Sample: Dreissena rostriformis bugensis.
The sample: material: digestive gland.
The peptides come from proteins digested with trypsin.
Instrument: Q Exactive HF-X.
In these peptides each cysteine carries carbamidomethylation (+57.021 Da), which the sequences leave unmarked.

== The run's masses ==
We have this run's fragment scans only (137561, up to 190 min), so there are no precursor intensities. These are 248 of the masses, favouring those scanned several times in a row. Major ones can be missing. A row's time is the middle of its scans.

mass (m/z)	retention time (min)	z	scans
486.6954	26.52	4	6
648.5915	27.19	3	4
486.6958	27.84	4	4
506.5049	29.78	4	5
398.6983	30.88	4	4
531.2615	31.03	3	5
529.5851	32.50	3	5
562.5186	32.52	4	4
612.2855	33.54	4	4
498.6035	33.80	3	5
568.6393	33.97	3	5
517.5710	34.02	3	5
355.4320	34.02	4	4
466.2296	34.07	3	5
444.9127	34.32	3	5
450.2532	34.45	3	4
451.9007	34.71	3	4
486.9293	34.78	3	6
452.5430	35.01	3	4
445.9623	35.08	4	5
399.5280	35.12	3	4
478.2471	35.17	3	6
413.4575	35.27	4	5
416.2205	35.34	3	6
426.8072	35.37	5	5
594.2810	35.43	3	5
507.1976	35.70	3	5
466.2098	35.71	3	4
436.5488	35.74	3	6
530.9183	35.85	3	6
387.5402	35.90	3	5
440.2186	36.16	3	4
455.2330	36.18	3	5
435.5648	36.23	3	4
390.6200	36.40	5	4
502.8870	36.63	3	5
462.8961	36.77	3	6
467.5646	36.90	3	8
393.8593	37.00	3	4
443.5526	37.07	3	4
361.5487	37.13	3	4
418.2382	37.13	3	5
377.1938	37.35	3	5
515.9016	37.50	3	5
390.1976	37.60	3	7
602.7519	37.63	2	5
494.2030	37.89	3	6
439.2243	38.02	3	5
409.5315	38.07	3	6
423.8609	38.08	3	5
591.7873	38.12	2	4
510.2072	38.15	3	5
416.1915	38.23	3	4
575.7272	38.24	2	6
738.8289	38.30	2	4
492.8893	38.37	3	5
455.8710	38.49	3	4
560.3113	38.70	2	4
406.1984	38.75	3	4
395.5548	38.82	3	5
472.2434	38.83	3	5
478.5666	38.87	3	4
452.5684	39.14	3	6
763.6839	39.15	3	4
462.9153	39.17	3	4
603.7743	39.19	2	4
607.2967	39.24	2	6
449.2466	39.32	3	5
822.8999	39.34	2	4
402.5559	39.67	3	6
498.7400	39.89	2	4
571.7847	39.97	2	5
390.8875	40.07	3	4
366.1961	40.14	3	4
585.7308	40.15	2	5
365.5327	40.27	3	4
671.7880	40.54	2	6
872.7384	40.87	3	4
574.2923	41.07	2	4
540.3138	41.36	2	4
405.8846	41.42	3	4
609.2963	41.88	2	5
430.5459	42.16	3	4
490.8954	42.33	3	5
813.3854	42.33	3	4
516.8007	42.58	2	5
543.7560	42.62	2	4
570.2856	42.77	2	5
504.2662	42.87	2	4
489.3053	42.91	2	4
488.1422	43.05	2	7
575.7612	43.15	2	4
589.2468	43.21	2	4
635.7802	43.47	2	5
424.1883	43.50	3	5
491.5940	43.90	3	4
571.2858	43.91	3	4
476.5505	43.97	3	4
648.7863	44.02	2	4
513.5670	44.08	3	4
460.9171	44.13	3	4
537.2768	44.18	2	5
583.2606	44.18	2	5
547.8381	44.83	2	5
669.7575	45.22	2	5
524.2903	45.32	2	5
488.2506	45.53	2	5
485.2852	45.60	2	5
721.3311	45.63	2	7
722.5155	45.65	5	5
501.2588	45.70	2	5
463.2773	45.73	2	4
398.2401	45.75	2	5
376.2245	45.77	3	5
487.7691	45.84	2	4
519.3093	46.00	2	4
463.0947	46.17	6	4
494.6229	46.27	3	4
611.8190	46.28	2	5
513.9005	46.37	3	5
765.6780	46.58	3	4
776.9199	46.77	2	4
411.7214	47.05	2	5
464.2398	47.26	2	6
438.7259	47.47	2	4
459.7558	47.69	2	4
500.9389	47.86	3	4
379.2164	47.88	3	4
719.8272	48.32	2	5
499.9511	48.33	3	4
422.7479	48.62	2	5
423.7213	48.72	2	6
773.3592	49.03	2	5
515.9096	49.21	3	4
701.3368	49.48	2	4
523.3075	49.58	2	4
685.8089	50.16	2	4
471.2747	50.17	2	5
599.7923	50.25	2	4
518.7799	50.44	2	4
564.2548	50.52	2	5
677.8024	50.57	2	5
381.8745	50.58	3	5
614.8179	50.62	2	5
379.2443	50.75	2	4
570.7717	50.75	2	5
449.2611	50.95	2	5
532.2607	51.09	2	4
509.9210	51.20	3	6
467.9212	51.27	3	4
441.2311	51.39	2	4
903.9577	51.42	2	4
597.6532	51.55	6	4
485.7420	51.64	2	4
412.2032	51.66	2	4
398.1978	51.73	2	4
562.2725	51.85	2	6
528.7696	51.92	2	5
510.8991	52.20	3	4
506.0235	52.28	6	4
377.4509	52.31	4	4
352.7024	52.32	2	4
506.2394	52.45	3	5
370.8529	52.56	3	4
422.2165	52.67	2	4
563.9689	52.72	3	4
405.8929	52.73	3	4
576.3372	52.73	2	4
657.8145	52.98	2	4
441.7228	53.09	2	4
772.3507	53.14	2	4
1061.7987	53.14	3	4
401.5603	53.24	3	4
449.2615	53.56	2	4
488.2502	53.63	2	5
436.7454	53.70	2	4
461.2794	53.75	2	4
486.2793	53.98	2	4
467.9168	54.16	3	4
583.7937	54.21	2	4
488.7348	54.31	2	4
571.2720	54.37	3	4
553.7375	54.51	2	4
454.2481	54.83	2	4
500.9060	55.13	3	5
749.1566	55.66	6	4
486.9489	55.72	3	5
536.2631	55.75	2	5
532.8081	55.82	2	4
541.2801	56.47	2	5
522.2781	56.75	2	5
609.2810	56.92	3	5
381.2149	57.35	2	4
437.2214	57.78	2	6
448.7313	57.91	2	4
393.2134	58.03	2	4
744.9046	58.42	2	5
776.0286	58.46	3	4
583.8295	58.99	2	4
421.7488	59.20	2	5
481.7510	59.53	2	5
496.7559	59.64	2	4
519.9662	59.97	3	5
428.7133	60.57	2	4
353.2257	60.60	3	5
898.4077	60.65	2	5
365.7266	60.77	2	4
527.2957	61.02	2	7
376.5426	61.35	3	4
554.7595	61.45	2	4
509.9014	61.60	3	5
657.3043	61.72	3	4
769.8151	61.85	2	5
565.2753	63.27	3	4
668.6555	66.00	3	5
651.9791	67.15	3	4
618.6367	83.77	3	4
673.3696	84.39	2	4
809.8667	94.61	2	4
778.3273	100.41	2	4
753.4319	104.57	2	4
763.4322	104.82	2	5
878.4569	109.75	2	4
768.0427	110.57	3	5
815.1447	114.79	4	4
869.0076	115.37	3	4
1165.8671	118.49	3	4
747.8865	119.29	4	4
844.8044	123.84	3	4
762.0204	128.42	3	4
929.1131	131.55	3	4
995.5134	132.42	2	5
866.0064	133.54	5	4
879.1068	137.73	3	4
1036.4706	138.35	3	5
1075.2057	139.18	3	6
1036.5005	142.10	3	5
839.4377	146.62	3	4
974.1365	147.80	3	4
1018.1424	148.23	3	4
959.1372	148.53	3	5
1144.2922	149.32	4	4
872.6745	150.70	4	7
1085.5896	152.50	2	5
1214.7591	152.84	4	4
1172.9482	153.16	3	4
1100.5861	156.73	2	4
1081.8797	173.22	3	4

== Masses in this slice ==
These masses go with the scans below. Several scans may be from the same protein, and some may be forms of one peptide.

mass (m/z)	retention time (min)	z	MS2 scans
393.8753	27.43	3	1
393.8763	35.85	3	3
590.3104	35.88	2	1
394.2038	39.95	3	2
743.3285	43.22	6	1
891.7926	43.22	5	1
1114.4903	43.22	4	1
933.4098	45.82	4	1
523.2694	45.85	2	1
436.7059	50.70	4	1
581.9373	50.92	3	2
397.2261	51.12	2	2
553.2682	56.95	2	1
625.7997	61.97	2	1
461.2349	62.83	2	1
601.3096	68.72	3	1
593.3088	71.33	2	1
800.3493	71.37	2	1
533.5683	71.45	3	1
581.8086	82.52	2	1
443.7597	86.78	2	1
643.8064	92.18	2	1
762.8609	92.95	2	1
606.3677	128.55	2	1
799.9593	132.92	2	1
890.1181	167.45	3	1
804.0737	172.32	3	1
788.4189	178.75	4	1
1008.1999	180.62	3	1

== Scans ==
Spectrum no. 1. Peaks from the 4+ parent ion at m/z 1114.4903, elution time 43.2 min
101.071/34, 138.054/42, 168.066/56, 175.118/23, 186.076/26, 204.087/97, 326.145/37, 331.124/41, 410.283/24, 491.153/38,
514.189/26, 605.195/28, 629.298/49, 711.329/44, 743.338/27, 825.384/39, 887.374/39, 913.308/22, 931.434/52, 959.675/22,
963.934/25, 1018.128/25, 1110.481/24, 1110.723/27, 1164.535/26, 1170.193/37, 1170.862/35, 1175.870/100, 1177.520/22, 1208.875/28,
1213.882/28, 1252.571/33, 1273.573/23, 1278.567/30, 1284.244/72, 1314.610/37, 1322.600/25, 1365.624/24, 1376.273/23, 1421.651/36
Hits:
  SDQCNPNNPSYQGHQTGYTGTGTKPDLDNHGNQKNPNNER (prob. 90%)
Matched peaks:
| m/z | ion |
|---|---|
| 1175.87 | y32(3+) |
| 1284.24 | y35(3+) |
| 931.43 | y16(2+) |
| 629.30 | y5 |
| 711.33 | y12(2+) |
| 331.12 | b3 |
| 825.38 | y14(2+) |
| 491.15 | b4 |
| 326.15 | int(NPN) |
| 1421.65 | y12 |
| 101.07 | imm(Q) |
| 1213.88 | y33(3+) |
| 605.20 | b5 |
| 743.34 | y6 |
| 175.12 | y1 |
| 913.31 | b8-17 |

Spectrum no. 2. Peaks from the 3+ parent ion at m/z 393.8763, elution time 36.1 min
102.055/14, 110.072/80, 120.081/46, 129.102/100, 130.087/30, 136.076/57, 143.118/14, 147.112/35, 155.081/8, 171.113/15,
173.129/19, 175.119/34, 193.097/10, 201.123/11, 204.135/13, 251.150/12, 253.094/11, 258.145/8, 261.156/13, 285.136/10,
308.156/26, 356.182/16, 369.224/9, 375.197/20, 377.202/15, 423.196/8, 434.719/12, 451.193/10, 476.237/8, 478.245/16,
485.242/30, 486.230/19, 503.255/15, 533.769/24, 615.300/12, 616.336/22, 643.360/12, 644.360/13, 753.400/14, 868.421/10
Hits:
  LPTDHLQNGGK (prob. 99%)
Matched peaks:
| m/z | ion |
|---|---|
| 129.10 | y1-18 |
| 110.07 | imm(H) |
| 147.11 | y1 |
| 485.24 | y9(2+) |
| 130.09 | y1-17 |
| 533.77 | y10(2+) |
| 616.34 | y6 |
| 375.20 | y4 |
| 486.23 | y5-17 |
| 356.18 | y10(3+) |
| 503.26 | y5 |
| 377.20 | y7(2+) |
| 753.40 | y7 |
| 204.14 | y2 |
| 261.16 | y3 |
| 251.15 | int(HL) |
| 434.72 | y8(2+) |
| 253.09 | int(DH) |
| 451.19 | int(PTDH) |
| 868.42 | y8 |
| 476.24 | y9-18(2+) |

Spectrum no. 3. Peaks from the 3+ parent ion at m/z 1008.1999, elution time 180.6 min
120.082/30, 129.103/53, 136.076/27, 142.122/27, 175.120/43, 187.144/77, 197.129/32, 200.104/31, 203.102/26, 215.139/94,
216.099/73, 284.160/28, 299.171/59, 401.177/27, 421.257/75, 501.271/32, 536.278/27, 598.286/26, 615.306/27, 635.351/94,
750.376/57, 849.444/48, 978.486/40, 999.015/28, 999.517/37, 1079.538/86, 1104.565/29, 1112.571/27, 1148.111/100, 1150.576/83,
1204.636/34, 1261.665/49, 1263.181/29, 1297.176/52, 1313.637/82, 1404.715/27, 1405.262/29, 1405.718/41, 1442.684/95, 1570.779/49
Hits:
  LTSQANIAQVLAELKEYATEVDVDFVR (prob. 99%)
Matched peaks:
| m/z | ion |
|---|---|
| 1148.11 | y20(2+) |
| 1442.68 | y12 |
| 635.35 | y5 |
| 215.14 | b2 |
| 1079.54 | y9 |
| 1150.58 | y10 |
| 1313.64 | y11 |
| 187.14 | a2 |
| 421.26 | y3 |
| 216.10 | int(SQ) |
| 299.17 | int(ANI) |
| 750.38 | y6 |
| 1297.18 | y23(2+) |
| 1261.67 | y22(2+) |
| 1570.78 | y13 |
| 849.44 | y7 |
| 175.12 | y1 |
| 978.49 | y8 |
| 999.52 | y17(2+) M+1 |
| 1204.64 | y21(2+) |
| 197.13 | b2-18 |
| 501.27 | b5 |
| 200.10 | int(QA) |
| 120.08 | imm(F) |
| 284.16 | b3-18 |
| 999.02 | y17(2+) |
| 536.28 | y4 |
| 1112.57 | y19(2+) |
| 615.31 | b6 |
| 136.08 | imm(Y) |
| 401.18 | int(SQAN) |
| 1404.72 | y25(2+) |
| 598.29 | b6-17 |

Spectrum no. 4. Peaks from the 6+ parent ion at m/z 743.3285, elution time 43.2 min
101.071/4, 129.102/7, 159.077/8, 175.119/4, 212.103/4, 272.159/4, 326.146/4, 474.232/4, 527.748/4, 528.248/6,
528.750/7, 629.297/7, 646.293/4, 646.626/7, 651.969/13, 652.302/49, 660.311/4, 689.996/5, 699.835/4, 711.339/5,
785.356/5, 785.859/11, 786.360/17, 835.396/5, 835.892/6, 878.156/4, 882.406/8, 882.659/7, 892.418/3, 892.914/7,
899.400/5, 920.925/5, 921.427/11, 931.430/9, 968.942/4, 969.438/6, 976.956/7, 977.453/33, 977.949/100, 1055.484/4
The same neutral mass as scan 1, in a different charge state and at about the same time. The peaks in common include scan 1's y1, y5, y12(2+) and y16(2+).
Hits:
  SDQCNPNNPSYQGHQTGYTGTGTKPDLDNHGNQKNPNNER (prob. 60%)
Matched peaks:
| m/z | ion |
|---|---|
| 931.43 | y16(2+) |
| 629.30 | y5 |
| 711.34 | y12(2+) |
| 175.12 | y1 |
| 101.07 | imm(Q) |

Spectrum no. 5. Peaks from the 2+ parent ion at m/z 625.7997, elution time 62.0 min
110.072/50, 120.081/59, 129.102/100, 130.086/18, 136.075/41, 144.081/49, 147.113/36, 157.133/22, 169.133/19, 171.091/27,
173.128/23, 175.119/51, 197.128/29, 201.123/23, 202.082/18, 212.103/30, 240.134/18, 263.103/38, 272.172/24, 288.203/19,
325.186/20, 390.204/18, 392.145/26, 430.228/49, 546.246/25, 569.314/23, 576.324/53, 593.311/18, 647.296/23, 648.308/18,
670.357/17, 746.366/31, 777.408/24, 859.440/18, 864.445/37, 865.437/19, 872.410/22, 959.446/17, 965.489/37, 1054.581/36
Hits:
  FDEIVEQDGAK (prob. 95%)
Matched peaks:
| m/z | ion |
|---|---|
| 129.10 | y1-18 |
| 120.08 | imm(F) |
| 430.23 | y8(2+) |
| 263.10 | b2 |
| 147.11 | y1 |
| 746.37 | y7 |
| 392.15 | b3 |
| 647.30 | y6 |
| 201.12 | y2-17 |
| 859.44 | y8 |
| 130.09 | y1-17 |
| 390.20 | y4 |

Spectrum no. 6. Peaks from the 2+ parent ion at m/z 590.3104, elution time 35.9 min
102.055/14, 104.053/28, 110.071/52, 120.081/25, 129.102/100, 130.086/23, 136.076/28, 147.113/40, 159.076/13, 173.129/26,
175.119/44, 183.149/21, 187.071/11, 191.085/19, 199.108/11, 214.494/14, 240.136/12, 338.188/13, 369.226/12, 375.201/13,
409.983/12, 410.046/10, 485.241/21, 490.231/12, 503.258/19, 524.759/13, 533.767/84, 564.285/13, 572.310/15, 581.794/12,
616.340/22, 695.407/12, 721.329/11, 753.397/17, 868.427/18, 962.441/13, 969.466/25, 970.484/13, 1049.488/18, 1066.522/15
Same neutral mass as scan 2, at another charge and at about the same time. The peaks in common include that scan's y1, y4, y5, y6, y7, y8, y9(2+) and y10(2+).
Hits:
  LPTDHLQNGGK (prob. 99%)
Matched peaks:
| m/z | ion |
|---|---|
| 129.10 | y1-18 |
| 533.77 | y10(2+) |
| 110.07 | imm(H) |
| 147.11 | y1 |
| 969.47 | y9 |
| 130.09 | y1-17 |
| 616.34 | y6 |
| 485.24 | y9(2+) |
| 183.15 | a2 |
| 503.26 | y5 |
| 868.43 | y8 |
| 753.40 | y7 |
| 1066.52 | y10 |
| 375.20 | y4 |
| 524.76 | y10-18(2+) |
| 581.79 | p-17(2+) |
| 199.11 | int(PT) |

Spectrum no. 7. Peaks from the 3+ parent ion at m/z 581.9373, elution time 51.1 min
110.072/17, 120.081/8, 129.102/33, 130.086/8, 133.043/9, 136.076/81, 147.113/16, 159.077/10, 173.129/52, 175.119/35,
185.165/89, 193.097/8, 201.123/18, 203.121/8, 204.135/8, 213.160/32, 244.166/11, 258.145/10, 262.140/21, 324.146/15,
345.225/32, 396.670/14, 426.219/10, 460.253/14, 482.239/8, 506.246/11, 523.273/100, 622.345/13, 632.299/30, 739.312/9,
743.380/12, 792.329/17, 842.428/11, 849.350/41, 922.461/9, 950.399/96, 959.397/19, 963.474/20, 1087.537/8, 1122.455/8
Hits:
  WHQTADYGYVPNHR (prob. 99%)
Matched peaks:
| m/z | ion |
|---|---|
| 523.27 | y4 |
| 136.08 | imm(Y) |
| 175.12 | y1 |
| 262.14 | y4(2+) |
| 959.40 | b8 |
| 110.07 | imm(H) |
| 324.15 | b2 |
| 622.35 | y5 |
| 842.43 | y7 |
| 506.25 | y4-17 |
| 426.22 | y3 |
| 739.31 | b6 |
| 1122.46 | b9 |
Looks chimeric with: LVTGCGDDGIR/2 at m/z 581.78, with b2 213.16, y3 345.23, y4 460.25, y6 632.30, y7 792.33, y8 849.35, y9 950.40

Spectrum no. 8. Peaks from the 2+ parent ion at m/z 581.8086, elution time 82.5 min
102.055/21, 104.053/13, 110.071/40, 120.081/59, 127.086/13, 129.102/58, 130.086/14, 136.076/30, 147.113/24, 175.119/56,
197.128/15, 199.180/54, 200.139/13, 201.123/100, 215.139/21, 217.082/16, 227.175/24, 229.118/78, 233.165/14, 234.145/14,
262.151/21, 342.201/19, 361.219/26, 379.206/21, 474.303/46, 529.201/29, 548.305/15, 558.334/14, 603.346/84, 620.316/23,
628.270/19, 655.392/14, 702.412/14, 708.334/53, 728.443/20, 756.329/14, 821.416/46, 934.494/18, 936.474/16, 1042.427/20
Hits:
  DLLLCNTVSK (prob. 99%)
Matched peaks:
| m/z | ion |
|---|---|
| 201.12 | a2 |
| 229.12 | b2 |
| 129.10 | y1-18 |
| 708.33 | y6 |
| 821.42 | y7 |
| 147.11 | y1 |
| 342.20 | b3 |
| 934.49 | y8 |
| 548.31 | y5 |
| 234.15 | y2 |
| 130.09 | y1-17 |

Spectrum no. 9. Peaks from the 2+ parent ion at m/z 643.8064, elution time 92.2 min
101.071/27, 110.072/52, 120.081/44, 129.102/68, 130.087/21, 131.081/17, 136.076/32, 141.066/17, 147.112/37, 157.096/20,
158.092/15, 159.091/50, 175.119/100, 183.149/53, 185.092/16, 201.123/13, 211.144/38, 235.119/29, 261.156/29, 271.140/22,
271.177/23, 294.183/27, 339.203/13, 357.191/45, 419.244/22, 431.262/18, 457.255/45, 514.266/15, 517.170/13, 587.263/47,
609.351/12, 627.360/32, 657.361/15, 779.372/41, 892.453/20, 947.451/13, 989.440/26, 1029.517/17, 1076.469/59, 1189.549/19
Hits:
  LPSGCDYSLFK (prob. 99%)
Matched peaks:
| m/z | ion |
|---|---|
| 129.10 | y1-18 |
| 1076.47 | y9 |
| 183.15 | a2 |
| 587.26 | y10(2+) |
| 120.08 | imm(F) |
| 211.14 | b2 |
| 147.11 | y1 |
| 136.08 | imm(Y) |
| 294.18 | y2 |
| 989.44 | y8 |
| 130.09 | y1-17 |
| 657.36 | y5 |
| 517.17 | int(PSGCD) |
Looks chimeric with: GTQAPLLADKYQVCHLSTGDMLR/4 at m/z 644.32, with y1 175.12, y3 419.24, y7 779.37, y8 892.45, y9 1029.52, y10 1189.55

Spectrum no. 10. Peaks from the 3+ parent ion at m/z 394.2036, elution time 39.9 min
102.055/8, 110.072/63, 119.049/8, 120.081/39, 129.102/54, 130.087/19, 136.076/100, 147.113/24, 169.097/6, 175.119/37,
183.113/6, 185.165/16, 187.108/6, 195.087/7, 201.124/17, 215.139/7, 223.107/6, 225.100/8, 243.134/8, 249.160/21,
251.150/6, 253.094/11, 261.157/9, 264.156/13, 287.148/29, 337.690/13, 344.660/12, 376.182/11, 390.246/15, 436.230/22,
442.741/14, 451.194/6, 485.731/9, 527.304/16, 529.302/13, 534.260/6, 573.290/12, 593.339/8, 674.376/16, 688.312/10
Against scan 2, the neutral mass is about 0.98 Da heavier. The peaks in common include that scan's y1 and y3. Shifted by that mass, divided by the ion's charge: scan 2's y4 to 376.18, y9(2+) to 485.73, y10(2+) to 534.26.
Hits:
  LPTDHLQN(deam)GGK (prob. 85%)
Matched peaks:
| m/z | ion |
|---|---|
| 110.07 | imm(H) |
| 129.10 | y1-18 |
| 147.11 | y1 |
| 130.09 | y1-17 |
| 376.18 | y4 |
| 485.73 | y9(2+) |
| 261.16 | y3 |
| 187.11 | y2-17 |
| 534.26 | y10(2+) |
| 451.19 | int(PTDH) |

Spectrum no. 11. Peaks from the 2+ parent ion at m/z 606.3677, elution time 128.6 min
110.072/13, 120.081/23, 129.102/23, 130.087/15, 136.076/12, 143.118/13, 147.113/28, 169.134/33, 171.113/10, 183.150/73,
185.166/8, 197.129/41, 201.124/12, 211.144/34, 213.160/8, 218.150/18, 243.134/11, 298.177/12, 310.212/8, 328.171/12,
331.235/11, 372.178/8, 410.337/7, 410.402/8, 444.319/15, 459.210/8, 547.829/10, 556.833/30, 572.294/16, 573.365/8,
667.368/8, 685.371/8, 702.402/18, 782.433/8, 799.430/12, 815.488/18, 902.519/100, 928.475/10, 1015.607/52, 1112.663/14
Hits:
  VPLSLEELLAK (prob. 99%)
Matched peaks:
| m/z | ion |
|---|---|
| 902.52 | y8 |
| 183.15 | int(PL-28) |
| 1015.61 | y9 |
| 197.13 | b2 |
| 211.14 | int(PL) |
| 169.13 | a2 |
| 556.83 | y10(2+) |
| 147.11 | y1 |
| 129.10 | y1-18 |
| 815.49 | y7 |
| 702.40 | y6 |
| 218.15 | y2 |
| 130.09 | y1-17 |
| 444.32 | y4 |
| 1112.66 | y10 |
| 298.18 | int(PLS) |
| 201.12 | y2-17 |
| 243.13 | int(LE) |
| 331.24 | y3 |
| 547.83 | y10-18(2+) |
| 372.18 | int(LEE) |
| 573.37 | y5 |
| 685.37 | y6-17 |
| 310.21 | b3 |
| 459.21 | int(SLEE) |

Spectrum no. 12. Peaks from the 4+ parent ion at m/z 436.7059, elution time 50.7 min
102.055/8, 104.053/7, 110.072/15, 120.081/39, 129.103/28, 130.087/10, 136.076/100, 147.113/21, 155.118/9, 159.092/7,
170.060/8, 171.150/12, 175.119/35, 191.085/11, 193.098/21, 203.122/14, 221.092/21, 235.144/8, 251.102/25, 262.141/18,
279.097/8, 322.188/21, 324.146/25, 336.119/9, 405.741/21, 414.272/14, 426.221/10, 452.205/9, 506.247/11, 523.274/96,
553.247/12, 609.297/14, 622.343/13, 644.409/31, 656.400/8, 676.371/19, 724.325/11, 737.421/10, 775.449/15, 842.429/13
Same neutral mass as scan 7, in a different charge state and at about the same time. The peaks in common include scan 7's b2, y1, y3, y4, y4(2+), y5 and y7.
Hits:
  WHQTADYGYVPNHR (prob. 99%)
Matched peaks:
| m/z | ion |
|---|---|
| 136.08 | imm(Y) |
| 523.27 | y4 |
| 175.12 | y1 |
| 251.10 | int(DY-28) |
| 324.15 | b2 |
| 193.10 | int(YG-28) |
| 221.09 | int(YG) |
| 262.14 | y4(2+) |
| 110.07 | imm(H) |
| 622.34 | y5 |
| 842.43 | y7 |
| 553.25 | b4 |
| 506.25 | y4-17 |
| 426.22 | y3 |
| 452.21 | b3 |
| 336.12 | int(DYG) |
| 279.10 | int(DY) |
| 159.09 | imm(W) |

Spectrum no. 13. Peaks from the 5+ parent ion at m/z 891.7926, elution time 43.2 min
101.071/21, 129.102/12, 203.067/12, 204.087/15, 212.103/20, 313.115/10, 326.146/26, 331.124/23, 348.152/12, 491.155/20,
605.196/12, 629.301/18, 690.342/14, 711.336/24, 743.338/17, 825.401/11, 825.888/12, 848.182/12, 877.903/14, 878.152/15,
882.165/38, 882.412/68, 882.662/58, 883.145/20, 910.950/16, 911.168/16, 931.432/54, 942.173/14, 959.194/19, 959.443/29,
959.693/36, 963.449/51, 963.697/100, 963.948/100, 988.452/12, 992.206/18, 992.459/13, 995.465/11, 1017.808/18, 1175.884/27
Same neutral mass as scan 1, in a different charge state and at about the same time. Shared peaks include that scan's b4, b5, y5, y6, y12(2+), y14(2+), y16(2+) and y32(3+).
Hits:
  SDQCNPNNPSYQGHQTGYTGTGTKPDLDNHGNQKNPNNER (prob. 90%)
Matched peaks:
| m/z | ion |
|---|---|
| 931.43 | y16(2+) |
| 1175.88 | y32(3+) |
| 326.15 | int(NPN) |
| 711.34 | y12(2+) |
| 331.12 | b3 |
| 101.07 | imm(Q) |
| 491.16 | b4 |
| 629.30 | y5 |
| 743.34 | y6 |
| 605.20 | b5 |
| 203.07 | b2 |
| 995.47 | y17(2+) |
| 825.40 | y14(2+) |
| 313.12 | b3-18 |

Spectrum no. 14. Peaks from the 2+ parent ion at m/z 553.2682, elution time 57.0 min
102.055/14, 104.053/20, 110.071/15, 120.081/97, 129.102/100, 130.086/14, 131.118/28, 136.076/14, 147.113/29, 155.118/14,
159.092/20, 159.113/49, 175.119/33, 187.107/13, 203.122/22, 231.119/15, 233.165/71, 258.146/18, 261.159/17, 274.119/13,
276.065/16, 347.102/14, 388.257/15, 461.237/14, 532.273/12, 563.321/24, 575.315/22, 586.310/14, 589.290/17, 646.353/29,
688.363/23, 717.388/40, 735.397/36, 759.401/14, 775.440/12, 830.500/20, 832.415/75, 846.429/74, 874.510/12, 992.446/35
Hits:
  ICDAAAELSR (prob. 99%)
Matched peaks:
| m/z | ion |
|---|---|
| 832.42 | y8 |
| 717.39 | y7 |
| 992.45 | y9 |
| 175.12 | y1 |
| 646.35 | y6 |
| 575.32 | y5 |
| 102.06 | imm(E) |
| 347.10 | int(CDA) |
| 274.12 | b2 |

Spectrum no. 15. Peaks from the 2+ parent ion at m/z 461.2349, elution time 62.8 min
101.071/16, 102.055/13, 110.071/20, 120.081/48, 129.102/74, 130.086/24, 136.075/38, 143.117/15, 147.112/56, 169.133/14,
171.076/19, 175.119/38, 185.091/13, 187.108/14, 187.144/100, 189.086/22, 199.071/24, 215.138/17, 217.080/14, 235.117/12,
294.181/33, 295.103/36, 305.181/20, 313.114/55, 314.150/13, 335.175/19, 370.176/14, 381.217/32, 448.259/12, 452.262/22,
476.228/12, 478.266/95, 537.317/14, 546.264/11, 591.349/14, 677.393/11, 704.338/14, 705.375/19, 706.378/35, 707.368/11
Hits: no reliable match

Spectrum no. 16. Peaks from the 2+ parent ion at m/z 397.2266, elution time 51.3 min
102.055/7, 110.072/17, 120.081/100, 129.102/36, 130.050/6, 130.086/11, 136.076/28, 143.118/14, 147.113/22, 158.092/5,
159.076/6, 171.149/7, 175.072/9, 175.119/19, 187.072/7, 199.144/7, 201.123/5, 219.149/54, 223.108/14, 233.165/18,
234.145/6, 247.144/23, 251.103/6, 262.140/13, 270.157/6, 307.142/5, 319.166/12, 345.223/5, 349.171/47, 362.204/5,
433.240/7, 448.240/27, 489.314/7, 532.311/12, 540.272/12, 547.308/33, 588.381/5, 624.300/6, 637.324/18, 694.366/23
Hits:
  VFVVSDK (prob. 99%)
Matched peaks:
| m/z | ion |
|---|---|
| 120.08 | imm(F) |
| 219.15 | a2 |
| 349.17 | y3 |
| 129.10 | y1-18 |
| 547.31 | y5 |
| 448.24 | y4 |
| 247.14 | b2 |
| 147.11 | y1 |
| 262.14 | y2 |
| 532.31 | b5 |
| 130.09 | y1-17 |
| 199.14 | int(VV) |
| 171.15 | int(VV-28) |

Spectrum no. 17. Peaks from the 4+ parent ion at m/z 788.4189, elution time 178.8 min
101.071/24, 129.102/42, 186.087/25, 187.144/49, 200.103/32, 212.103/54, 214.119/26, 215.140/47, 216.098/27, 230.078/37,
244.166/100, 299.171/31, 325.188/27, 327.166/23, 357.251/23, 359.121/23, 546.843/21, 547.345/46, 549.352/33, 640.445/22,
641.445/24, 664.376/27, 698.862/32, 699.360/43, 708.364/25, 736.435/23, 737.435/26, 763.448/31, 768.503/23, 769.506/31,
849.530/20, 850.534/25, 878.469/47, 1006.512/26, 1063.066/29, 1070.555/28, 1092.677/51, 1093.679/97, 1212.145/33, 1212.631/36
Relative to scan 3, the neutral mass is about 128.07 Da heavier. The peaks in common include that scan's b2. Moved by the same mass, divided by the ion's charge: scan 3's y17(2+) to 1063.07 (y18(2+) here), y20(2+) to 1212.15 (y21(2+) here).
Hits:
  LTSQANIAQVLAELKEYATEVDVDFVRK (prob. 90%)
Matched peaks:
| m/z | ion |
|---|---|
| 187.14 | a2 |
| 215.14 | b2 |
| 878.47 | y7 |
| 129.10 | y1-18 |
| 549.35 | y4 |
| 1212.15 | y21(2+) |
| 299.17 | int(ANI) |
| 763.45 | y6 |
| 1063.07 | y18(2+) |
| 664.38 | y5 |
| 1006.51 | y17(2+) |
| 101.07 | imm(Q) |

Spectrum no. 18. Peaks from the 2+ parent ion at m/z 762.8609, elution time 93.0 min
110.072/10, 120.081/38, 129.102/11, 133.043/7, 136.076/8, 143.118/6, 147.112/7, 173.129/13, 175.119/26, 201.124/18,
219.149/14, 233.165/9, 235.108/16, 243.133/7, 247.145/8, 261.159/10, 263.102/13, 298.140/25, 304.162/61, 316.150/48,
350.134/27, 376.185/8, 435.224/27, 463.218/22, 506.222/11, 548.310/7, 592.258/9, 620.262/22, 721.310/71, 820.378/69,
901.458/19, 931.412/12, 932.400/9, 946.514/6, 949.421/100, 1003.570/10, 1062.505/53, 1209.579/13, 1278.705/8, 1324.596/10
Hits:
  ISDFLQ(deam)VTNSDER (prob. 99%)
Matched peaks:
| m/z | ion |
|---|---|
| 949.42 | y8 |
| 721.31 | y6 |
| 820.38 | y7 |
| 304.16 | y2 |
| 1062.51 | y9 |
| 316.15 | b3 |
| 120.08 | imm(F) |
| 350.13 | int(SDF) |
| 435.22 | a4 |
| 175.12 | y1 |
| 298.14 | b3-18 |
| 620.26 | y5 |
| 463.22 | b4 |
| 201.12 | b2 |
| 235.11 | int(DF-28) |
| 263.10 | int(DF) |
| 173.13 | a2 |
| 1209.58 | y10 |
| 931.41 | y8-18 |
| 506.22 | y4 |
| 261.16 | int(FL) |
| 1324.60 | y11 |
| 932.40 | y8-17 |
| 233.17 | int(FL-28) |
| 376.19 | int(DFL) |
| 243.13 | int(LQ(deam)) |

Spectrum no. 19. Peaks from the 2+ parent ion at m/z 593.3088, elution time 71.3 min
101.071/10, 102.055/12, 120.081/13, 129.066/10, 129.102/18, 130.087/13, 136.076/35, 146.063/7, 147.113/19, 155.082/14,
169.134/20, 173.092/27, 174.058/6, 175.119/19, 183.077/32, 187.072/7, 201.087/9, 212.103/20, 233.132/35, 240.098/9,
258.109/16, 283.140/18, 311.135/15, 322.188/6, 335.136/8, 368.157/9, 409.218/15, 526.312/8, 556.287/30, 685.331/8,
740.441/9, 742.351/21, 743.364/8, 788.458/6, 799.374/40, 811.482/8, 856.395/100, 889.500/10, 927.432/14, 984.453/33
Hits:
  (ac)-MNSATIHTLR (prob. 90%)
Matched peaks:
| m/z | ion |
|---|---|
| 175.12 | y1 |
| 740.44 | y6 |
| 526.31 | y4 |
| 811.48 | y7 |
| 146.06 | a1 |
| 174.06 | b1 |

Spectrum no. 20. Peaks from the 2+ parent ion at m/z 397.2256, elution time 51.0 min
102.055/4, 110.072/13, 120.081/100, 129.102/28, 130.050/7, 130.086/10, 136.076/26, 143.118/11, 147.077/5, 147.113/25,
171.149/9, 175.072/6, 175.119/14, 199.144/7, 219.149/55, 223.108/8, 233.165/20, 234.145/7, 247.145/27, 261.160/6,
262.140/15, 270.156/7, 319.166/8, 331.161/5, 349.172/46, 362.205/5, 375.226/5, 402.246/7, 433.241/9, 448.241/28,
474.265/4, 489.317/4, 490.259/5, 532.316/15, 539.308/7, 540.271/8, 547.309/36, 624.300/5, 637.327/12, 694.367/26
Same precursor as scan 16 and at about the same time. Shared peaks include scan 16's b2, b5, y1, y2, y3, y4 and y5.
Hits:
  VFVVSDK (prob. 99%)
Matched peaks:
| m/z | ion |
|---|---|
| 120.08 | imm(F) |
| 219.15 | a2 |
| 349.17 | y3 |
| 547.31 | y5 |
| 129.10 | y1-18 |
| 448.24 | y4 |
| 247.15 | b2 |
| 147.11 | y1 |
| 532.32 | b5 |
| 262.14 | y2 |
| 130.09 | y1-17 |
| 171.15 | int(VV-28) |
| 433.24 | int(FVVS) |
| 199.14 | int(VV) |
| 331.16 | y3-18 |

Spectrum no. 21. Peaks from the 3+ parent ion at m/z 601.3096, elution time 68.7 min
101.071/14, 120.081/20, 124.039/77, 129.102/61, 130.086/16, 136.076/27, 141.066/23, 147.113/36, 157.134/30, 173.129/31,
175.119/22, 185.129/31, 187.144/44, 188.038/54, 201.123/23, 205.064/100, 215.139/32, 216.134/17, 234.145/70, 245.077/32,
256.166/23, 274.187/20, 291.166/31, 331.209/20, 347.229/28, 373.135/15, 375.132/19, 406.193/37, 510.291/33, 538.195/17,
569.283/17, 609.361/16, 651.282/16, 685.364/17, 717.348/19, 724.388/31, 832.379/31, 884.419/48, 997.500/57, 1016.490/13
Hits: none found

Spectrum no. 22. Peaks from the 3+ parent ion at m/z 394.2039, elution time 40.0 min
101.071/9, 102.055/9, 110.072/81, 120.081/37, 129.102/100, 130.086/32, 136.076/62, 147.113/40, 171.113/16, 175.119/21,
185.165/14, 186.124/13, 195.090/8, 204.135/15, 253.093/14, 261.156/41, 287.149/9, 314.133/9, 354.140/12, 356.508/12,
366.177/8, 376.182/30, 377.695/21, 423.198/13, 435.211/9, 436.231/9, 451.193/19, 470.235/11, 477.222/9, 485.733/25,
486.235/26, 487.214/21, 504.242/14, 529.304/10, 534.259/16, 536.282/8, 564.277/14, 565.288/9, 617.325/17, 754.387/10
The same precursor as scan 10 and at about the same time. The peaks in common include that scan's y1, y3, y4, y9(2+) and y10(2+).
Hits:
  LPTDHLQN(deam)GGK (prob. 99%)
Matched peaks:
| m/z | ion |
|---|---|
| 129.10 | y1-18 |
| 110.07 | imm(H) |
| 261.16 | y3 |
| 147.11 | y1 |
| 130.09 | y1-17 |
| 376.18 | y4 |
| 486.24 | y9(2+) M+1 |
| 485.73 | y9(2+) |
| 487.21 | y5-17 |
| 377.70 | y7(2+) |
| 451.19 | int(PTDH) |
| 617.33 | y6 |
| 534.26 | y10(2+) |
| 204.14 | y2 |
| 504.24 | y5 |
| 564.28 | b5 |
| 253.09 | int(DH) |
| 186.12 | y2-18 |
| 354.14 | int(TDH) |
| 356.51 | y10(3+) |
| 754.39 | y7 |
| 435.21 | y8(2+) |
| 477.22 | y9-17(2+) |
| 101.07 | imm(Q) |
| 314.13 | int(PTD) |
| 536.28 | a5 |
| 366.18 | int(DHL) |

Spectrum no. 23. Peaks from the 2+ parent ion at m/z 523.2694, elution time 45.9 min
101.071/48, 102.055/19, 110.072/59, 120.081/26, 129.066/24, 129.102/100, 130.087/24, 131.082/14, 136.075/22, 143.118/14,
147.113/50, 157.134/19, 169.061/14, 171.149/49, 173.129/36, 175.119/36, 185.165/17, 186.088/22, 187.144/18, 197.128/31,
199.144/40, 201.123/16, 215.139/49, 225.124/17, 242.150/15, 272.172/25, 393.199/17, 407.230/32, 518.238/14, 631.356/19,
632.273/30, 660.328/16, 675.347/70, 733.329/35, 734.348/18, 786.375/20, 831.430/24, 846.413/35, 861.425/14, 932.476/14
Hits:
  LAGLEHYSR (prob. 60%)
Matched peaks:
| m/z | ion |
|---|---|
| 110.07 | imm(H) |
| 175.12 | y1 |
| 136.08 | imm(Y) |
| 786.38 | y6-18 |
| 157.13 | a2 |
| 102.06 | imm(E) |
| 242.15 | b3 |
| 861.43 | y7 |
| 932.48 | y8 |

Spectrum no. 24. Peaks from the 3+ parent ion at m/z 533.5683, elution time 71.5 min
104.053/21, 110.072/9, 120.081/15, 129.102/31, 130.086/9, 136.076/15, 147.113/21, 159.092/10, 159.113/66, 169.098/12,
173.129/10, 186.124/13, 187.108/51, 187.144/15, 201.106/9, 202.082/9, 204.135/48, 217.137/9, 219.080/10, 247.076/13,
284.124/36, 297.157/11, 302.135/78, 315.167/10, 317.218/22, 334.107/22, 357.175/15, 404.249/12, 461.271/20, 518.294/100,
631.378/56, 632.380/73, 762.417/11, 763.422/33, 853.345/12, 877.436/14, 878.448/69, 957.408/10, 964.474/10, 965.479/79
Hits:
  DGIQPMWEDEHNK (prob. 60%)
Matched peaks:
| m/z | ion |
|---|---|
| 129.10 | y1-18 |
| 147.11 | y1 |
| 104.05 | imm(M) |
| 957.41 | b8 |
| 159.09 | imm(W) |
| 110.07 | imm(H) |
| 130.09 | y1-17 |
Looks chimeric with: VSDMLGGSLGK/2 at m/z 532.28, with b2 187.11, y2 204.14, b3 302.14, y3 317.22, y4 404.25, y5 461.27, y6 518.29, y7 631.38, y8 762.42, y10 964.47

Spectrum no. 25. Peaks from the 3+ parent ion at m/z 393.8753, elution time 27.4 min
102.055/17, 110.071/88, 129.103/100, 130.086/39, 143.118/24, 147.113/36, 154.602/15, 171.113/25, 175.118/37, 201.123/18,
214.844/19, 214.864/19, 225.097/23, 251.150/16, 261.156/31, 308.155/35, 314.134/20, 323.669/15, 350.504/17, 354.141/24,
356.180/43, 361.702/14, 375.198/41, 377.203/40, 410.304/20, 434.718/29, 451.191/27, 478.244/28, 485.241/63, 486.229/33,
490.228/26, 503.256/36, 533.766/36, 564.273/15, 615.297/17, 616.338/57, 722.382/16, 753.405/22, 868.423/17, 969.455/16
The same neutral mass as scan 6, at another charge, but 8 min earlier. The peaks in common include that scan's y1, y4, y5, y6, y7, y8, y9(2+) and y10(2+).
Hits:
  LPTDHLQNGGK (prob. 99%)
Matched peaks:
| m/z | ion |
|---|---|
| 129.10 | y1-18 |
| 110.07 | imm(H) |
| 485.24 | y9(2+) |
| 616.34 | y6 |
| 356.18 | y10(3+) |
| 375.20 | y4 |
| 377.20 | y7(2+) |
| 130.09 | y1-17 |
| 533.77 | y10(2+) |
| 503.26 | y5 |
| 147.11 | y1 |
| 486.23 | y5-17 |
| 261.16 | y3 |
| 434.72 | y8(2+) |
| 451.19 | int(PTDH) |
| 354.14 | int(TDH) |
| 753.41 | y7 |
| 314.13 | int(PTD) |
| 868.42 | y8 |
| 251.15 | int(HL) |
| 564.27 | b5 |

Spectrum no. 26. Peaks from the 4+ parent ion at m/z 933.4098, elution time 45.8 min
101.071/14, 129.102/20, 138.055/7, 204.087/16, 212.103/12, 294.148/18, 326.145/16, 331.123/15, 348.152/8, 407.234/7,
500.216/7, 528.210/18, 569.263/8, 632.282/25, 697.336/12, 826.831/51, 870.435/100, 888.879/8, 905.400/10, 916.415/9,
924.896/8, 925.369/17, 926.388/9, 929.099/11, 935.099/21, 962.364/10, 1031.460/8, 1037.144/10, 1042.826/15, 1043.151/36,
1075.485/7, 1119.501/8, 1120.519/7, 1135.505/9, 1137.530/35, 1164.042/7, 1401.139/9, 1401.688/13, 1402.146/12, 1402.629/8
Against scan 1, this peptide measures about 724.32 Da lighter. Shared peaks include scan 1's b3. Moved by the same mass, divided by the ion's charge: scan 1's y12 to 697.34 (y6 here), y16(2+) to 569.26 (y10(2+) here), y35(3+) to 1042.83 (y29(3+) here).
Hits:
  SDQCNPNNPSYQGHQTGYTGTGTKPDLDNHGNQK (prob. 60%)
Matched peaks:
| m/z | ion |
|---|---|
| 1137.53 | y10 |
| 129.10 | y1-18 |
| 331.12 | b3 |
| 1042.83 | y29(3+) |
| 101.07 | imm(Q) |
| 697.34 | y6 |
| 1401.14 | y26(2+) |
| 1119.50 | y10-18 |
| 569.26 | y10(2+) |
| 1120.52 | y10-17 |

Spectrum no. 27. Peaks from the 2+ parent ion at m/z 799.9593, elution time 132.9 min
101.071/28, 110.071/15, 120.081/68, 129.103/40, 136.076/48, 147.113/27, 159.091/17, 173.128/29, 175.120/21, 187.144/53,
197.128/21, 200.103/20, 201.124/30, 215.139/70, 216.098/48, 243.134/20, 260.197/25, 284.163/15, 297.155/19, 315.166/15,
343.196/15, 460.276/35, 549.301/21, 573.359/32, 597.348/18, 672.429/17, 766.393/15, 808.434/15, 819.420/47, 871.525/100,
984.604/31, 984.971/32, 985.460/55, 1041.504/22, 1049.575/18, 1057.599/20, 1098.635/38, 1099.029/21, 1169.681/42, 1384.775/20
Hits:
  LTSQANIAQVLAELK (prob. 99%)
Matched peaks:
| m/z | ion |
|---|---|
| 871.53 | y8 |
| 215.14 | b2 |
| 187.14 | a2 |
| 216.10 | int(SQ) |
| 1169.68 | y11 |
| 129.10 | y1-18 |
| 460.28 | y4 |
| 573.36 | y5 |
| 984.60 | y9 |
| 101.07 | imm(Q) |
| 147.11 | y1 |
| 260.20 | y2 |
| 197.13 | b2-18 |
| 243.13 | int(EL) |
| 200.10 | int(QA) |
| 1384.78 | y13 |
| 672.43 | y6 |
| 284.16 | b3-18 |

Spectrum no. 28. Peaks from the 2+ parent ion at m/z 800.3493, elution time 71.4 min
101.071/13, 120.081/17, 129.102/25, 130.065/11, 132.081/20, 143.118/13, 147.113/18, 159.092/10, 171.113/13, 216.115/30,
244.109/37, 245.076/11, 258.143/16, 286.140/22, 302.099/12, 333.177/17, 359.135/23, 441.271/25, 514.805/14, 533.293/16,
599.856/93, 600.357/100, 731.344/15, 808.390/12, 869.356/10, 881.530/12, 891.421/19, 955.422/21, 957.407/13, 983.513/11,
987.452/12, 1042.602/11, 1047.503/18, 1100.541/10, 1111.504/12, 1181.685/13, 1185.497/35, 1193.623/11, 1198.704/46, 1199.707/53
Hits:
  DGIQPMWEDEHNK via the M+1 peak (prob. 80%)
Matched peaks:
| m/z | ion |
|---|---|
| 1185.50 | y9 |
| 129.10 | y1-18 |
| 286.14 | b3 |
| 147.11 | y1 |
| 258.14 | a3 |
| 101.07 | imm(Q) |
| 957.41 | b8 |
| 159.09 | imm(W) |

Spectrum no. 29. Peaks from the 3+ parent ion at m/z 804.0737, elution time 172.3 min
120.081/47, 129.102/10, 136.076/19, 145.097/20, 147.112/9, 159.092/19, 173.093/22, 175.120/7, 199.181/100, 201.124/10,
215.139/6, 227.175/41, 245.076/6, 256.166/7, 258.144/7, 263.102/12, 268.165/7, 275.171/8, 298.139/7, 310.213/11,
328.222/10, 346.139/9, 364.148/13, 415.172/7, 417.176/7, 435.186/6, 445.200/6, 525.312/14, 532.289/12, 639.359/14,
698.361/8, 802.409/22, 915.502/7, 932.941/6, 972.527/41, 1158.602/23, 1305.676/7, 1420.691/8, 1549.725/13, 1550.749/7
Hits:
  LITAFDTVEDFWGLYNHIQK (prob. 99%)
Matched peaks:
| m/z | ion |
|---|---|
| 199.18 | a2 |
| 120.08 | imm(F) |
| 972.53 | y8 |
| 227.18 | b2 |
| 1158.60 | y9 |
| 173.09 | int(TA) |
| 802.41 | y6 |
| 145.10 | int(TA-28) |
| 159.09 | imm(W) |
| 136.08 | imm(Y) |
| 525.31 | y4 |
| 639.36 | y5 |
| 364.15 | int(FDT) |
| 1549.73 | y12 |
| 263.10 | int(FD) |
| 310.21 | b3-18 |
| 328.22 | b3 |
| 201.12 | int(TV) |
| 129.10 | y1-18 |
| 346.14 | int(FDT-18) |
| 147.11 | y1 |
| 1420.69 | y11 |
| 275.17 | y2 |
| 258.14 | y2-17 |
| 915.50 | y7 |
| 415.17 | int(YNH) |
| 1305.68 | y10 |
| 215.14 | int(IT) |
| 932.94 | y15(2+) |
| 245.08 | int(ED) |
| 435.19 | int(TAFD) |

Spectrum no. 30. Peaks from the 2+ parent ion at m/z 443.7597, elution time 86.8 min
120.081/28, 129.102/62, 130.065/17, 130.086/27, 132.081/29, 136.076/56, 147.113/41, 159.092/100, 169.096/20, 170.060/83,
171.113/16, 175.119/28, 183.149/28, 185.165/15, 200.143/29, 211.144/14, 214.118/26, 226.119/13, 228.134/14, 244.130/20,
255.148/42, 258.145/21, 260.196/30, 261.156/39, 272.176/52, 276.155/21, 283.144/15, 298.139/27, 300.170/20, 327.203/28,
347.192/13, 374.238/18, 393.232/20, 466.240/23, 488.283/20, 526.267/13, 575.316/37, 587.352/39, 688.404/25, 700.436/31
Hits:
  WLVNLNK (prob. 99%)
Matched peaks:
| m/z | ion |
|---|---|
| 159.09 | imm(W) |
| 129.10 | y1-18 |
| 272.18 | a2 |
| 147.11 | y1 |
| 261.16 | y2 |
| 587.35 | y5 |
| 700.44 | y6 |
| 327.20 | int(LVN) |
| 130.09 | y1-17 |
| 488.28 | y4 |
| 244.13 | y2-17 |
| 300.17 | b2 |
| 374.24 | y3 |

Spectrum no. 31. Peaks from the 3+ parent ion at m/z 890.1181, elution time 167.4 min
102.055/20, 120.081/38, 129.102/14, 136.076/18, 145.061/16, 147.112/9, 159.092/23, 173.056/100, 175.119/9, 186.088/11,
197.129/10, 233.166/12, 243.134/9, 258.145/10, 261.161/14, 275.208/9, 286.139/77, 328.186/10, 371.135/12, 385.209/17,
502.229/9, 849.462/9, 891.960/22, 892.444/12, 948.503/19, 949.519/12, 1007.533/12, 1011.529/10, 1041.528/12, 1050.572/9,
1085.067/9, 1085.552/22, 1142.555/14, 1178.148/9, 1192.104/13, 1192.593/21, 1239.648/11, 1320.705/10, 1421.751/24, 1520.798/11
Hits: no reliable match

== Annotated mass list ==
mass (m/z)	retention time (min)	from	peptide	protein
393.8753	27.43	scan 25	LPTDHLQNGGK	Sulfotransferase domain-containing protein (A0A9D4J975)
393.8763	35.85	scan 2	LPTDHLQNGGK	Sulfotransferase domain-containing protein (A0A9D4J975)
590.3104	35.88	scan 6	LPTDHLQNGGK	Sulfotransferase domain-containing protein (A0A9D4J975)
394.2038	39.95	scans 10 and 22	LPTDHLQN(deam)GGK	Sulfotransferase domain-containing protein (A0A9D4J975)
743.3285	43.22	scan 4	SDQCNPNNPSYQGHQTGYTGTGTKPDLDNHGNQKNPNNER (uncertain)	Uncharacterized protein (A0A9D4M9K1), if the peptide is right
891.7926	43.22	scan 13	SDQCNPNNPSYQGHQTGYTGTGTKPDLDNHGNQKNPNNER	Uncharacterized protein (A0A9D4M9K1)
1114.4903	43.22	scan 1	SDQCNPNNPSYQGHQTGYTGTGTKPDLDNHGNQKNPNNER	Uncharacterized protein (A0A9D4M9K1)
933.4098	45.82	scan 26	SDQCNPNNPSYQGHQTGYTGTGTKPDLDNHGNQK (uncertain)	Uncharacterized protein (A0A9D4M9K1), if the peptide is right
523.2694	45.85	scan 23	LAGLEHYSR (uncertain)	Synembryn-A (A0A9D4MJH0), if the peptide is right
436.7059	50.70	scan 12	WHQTADYGYVPNHR	Sialate O-acetylesterase domain-containing protein (A0A9D4N1I7)
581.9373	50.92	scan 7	WHQTADYGYVPNHR	Sialate O-acetylesterase domain-containing protein (A0A9D4N1I7)
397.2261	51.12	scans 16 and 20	VFVVSDK	Sialate O-acetylesterase domain-containing protein (A0A9D4N1I7)
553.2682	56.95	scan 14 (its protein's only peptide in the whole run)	ICDAAAELSR	Uncharacterized protein (A0A9D4G0B3) (rests on one peptide)
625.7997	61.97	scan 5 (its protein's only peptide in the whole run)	FDEIVEQDGAK	Iron-sulfur cluster assembly 1 homolog, mitochondrial (A0A9D4BJ95) (rests on one peptide)
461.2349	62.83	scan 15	no label	-
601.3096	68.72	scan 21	no label	-
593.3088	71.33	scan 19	(ac)-MNSATIHTLR	Synembryn-A (A0A9D4MJH0)
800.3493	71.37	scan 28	DGIQPMWEDEHNK via the M+1 peak (uncertain)	EIF-4F 25 kDa subunit (A0A9D4RKX9), if the peptide is right
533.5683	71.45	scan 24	DGIQPMWEDEHNK (uncertain)	EIF-4F 25 kDa subunit (A0A9D4RKX9), if the peptide is right
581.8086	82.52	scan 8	DLLLCNTVSK	Synembryn-A (A0A9D4MJH0)
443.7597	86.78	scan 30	WLVNLNK	EIF-4F 25 kDa subunit (A0A9D4RKX9)
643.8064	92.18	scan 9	LPSGCDYSLFK	EIF-4F 25 kDa subunit (A0A9D4RKX9)
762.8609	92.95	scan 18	ISDFLQ(deam)VTNSDER	Sulfotransferase domain-containing protein (A0A9D4J975)
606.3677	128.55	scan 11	VPLSLEELLAK	Probable ATP-dependent RNA helicase DDX23 (A0A9D4CCQ5)
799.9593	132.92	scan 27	LTSQANIAQVLAELK	Clathrin/coatomer adaptor adaptin-like N-terminal domain-containing protein (A0A9D4MYK1)
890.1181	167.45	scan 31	no label	-
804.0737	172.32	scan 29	LITAFDTVEDFWGLYNHIQK	EIF-4F 25 kDa subunit (A0A9D4RKX9)
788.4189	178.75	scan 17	LTSQANIAQVLAELKEYATEVDVDFVRK	Clathrin/coatomer adaptor adaptin-like N-terminal domain-containing protein (A0A9D4MYK1)
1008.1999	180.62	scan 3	LTSQANIAQVLAELKEYATEVDVDFVR	Clathrin/coatomer adaptor adaptin-like N-terminal domain-containing protein (A0A9D4MYK1)

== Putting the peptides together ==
- Scans 2, 6, 10, 18, 22 and 25: 2 peptides of Sulfotransferase domain-containing protein (DPMN_154542, A0A9D4J975, Dreissena polymorpha). These scans cover residues 115-125 and 211-223 of its 286 residues.
- Scans 3, 17 and 27: 3 peptides of Clathrin/coatomer adaptor adaptin-like N-terminal domain-containing protein (DPMN_007486, A0A9D4MYK1, Dreissena polymorpha). These scans cover residues 4-31 of its 150 residues.
- Scans 7, 12, 16 and 20: 2 peptides of Sialate O-acetylesterase domain-containing protein (DPMN_010134, A0A9D4N1I7, Dreissena polymorpha). These scans cover residues 163-169 and 357-370 of its 791 residues.
- Scans 8 and 19: 2 peptides of Synembryn-A (DPMN_000684, A0A9D4MJH0, Dreissena polymorpha). These scans cover residues 1-10 and 260-269 of its 561 residues. Scan 23 may belong here too.
- Scans 9, 29 and 30: 3 peptides of EIF-4F 25 kDa subunit (DPMN_033193, A0A9D4RKX9, Dreissena polymorpha). These scans cover residues 66-85, 89-99 and 117-123 of its 221 residues. Scans 24 and 28 may belong here too.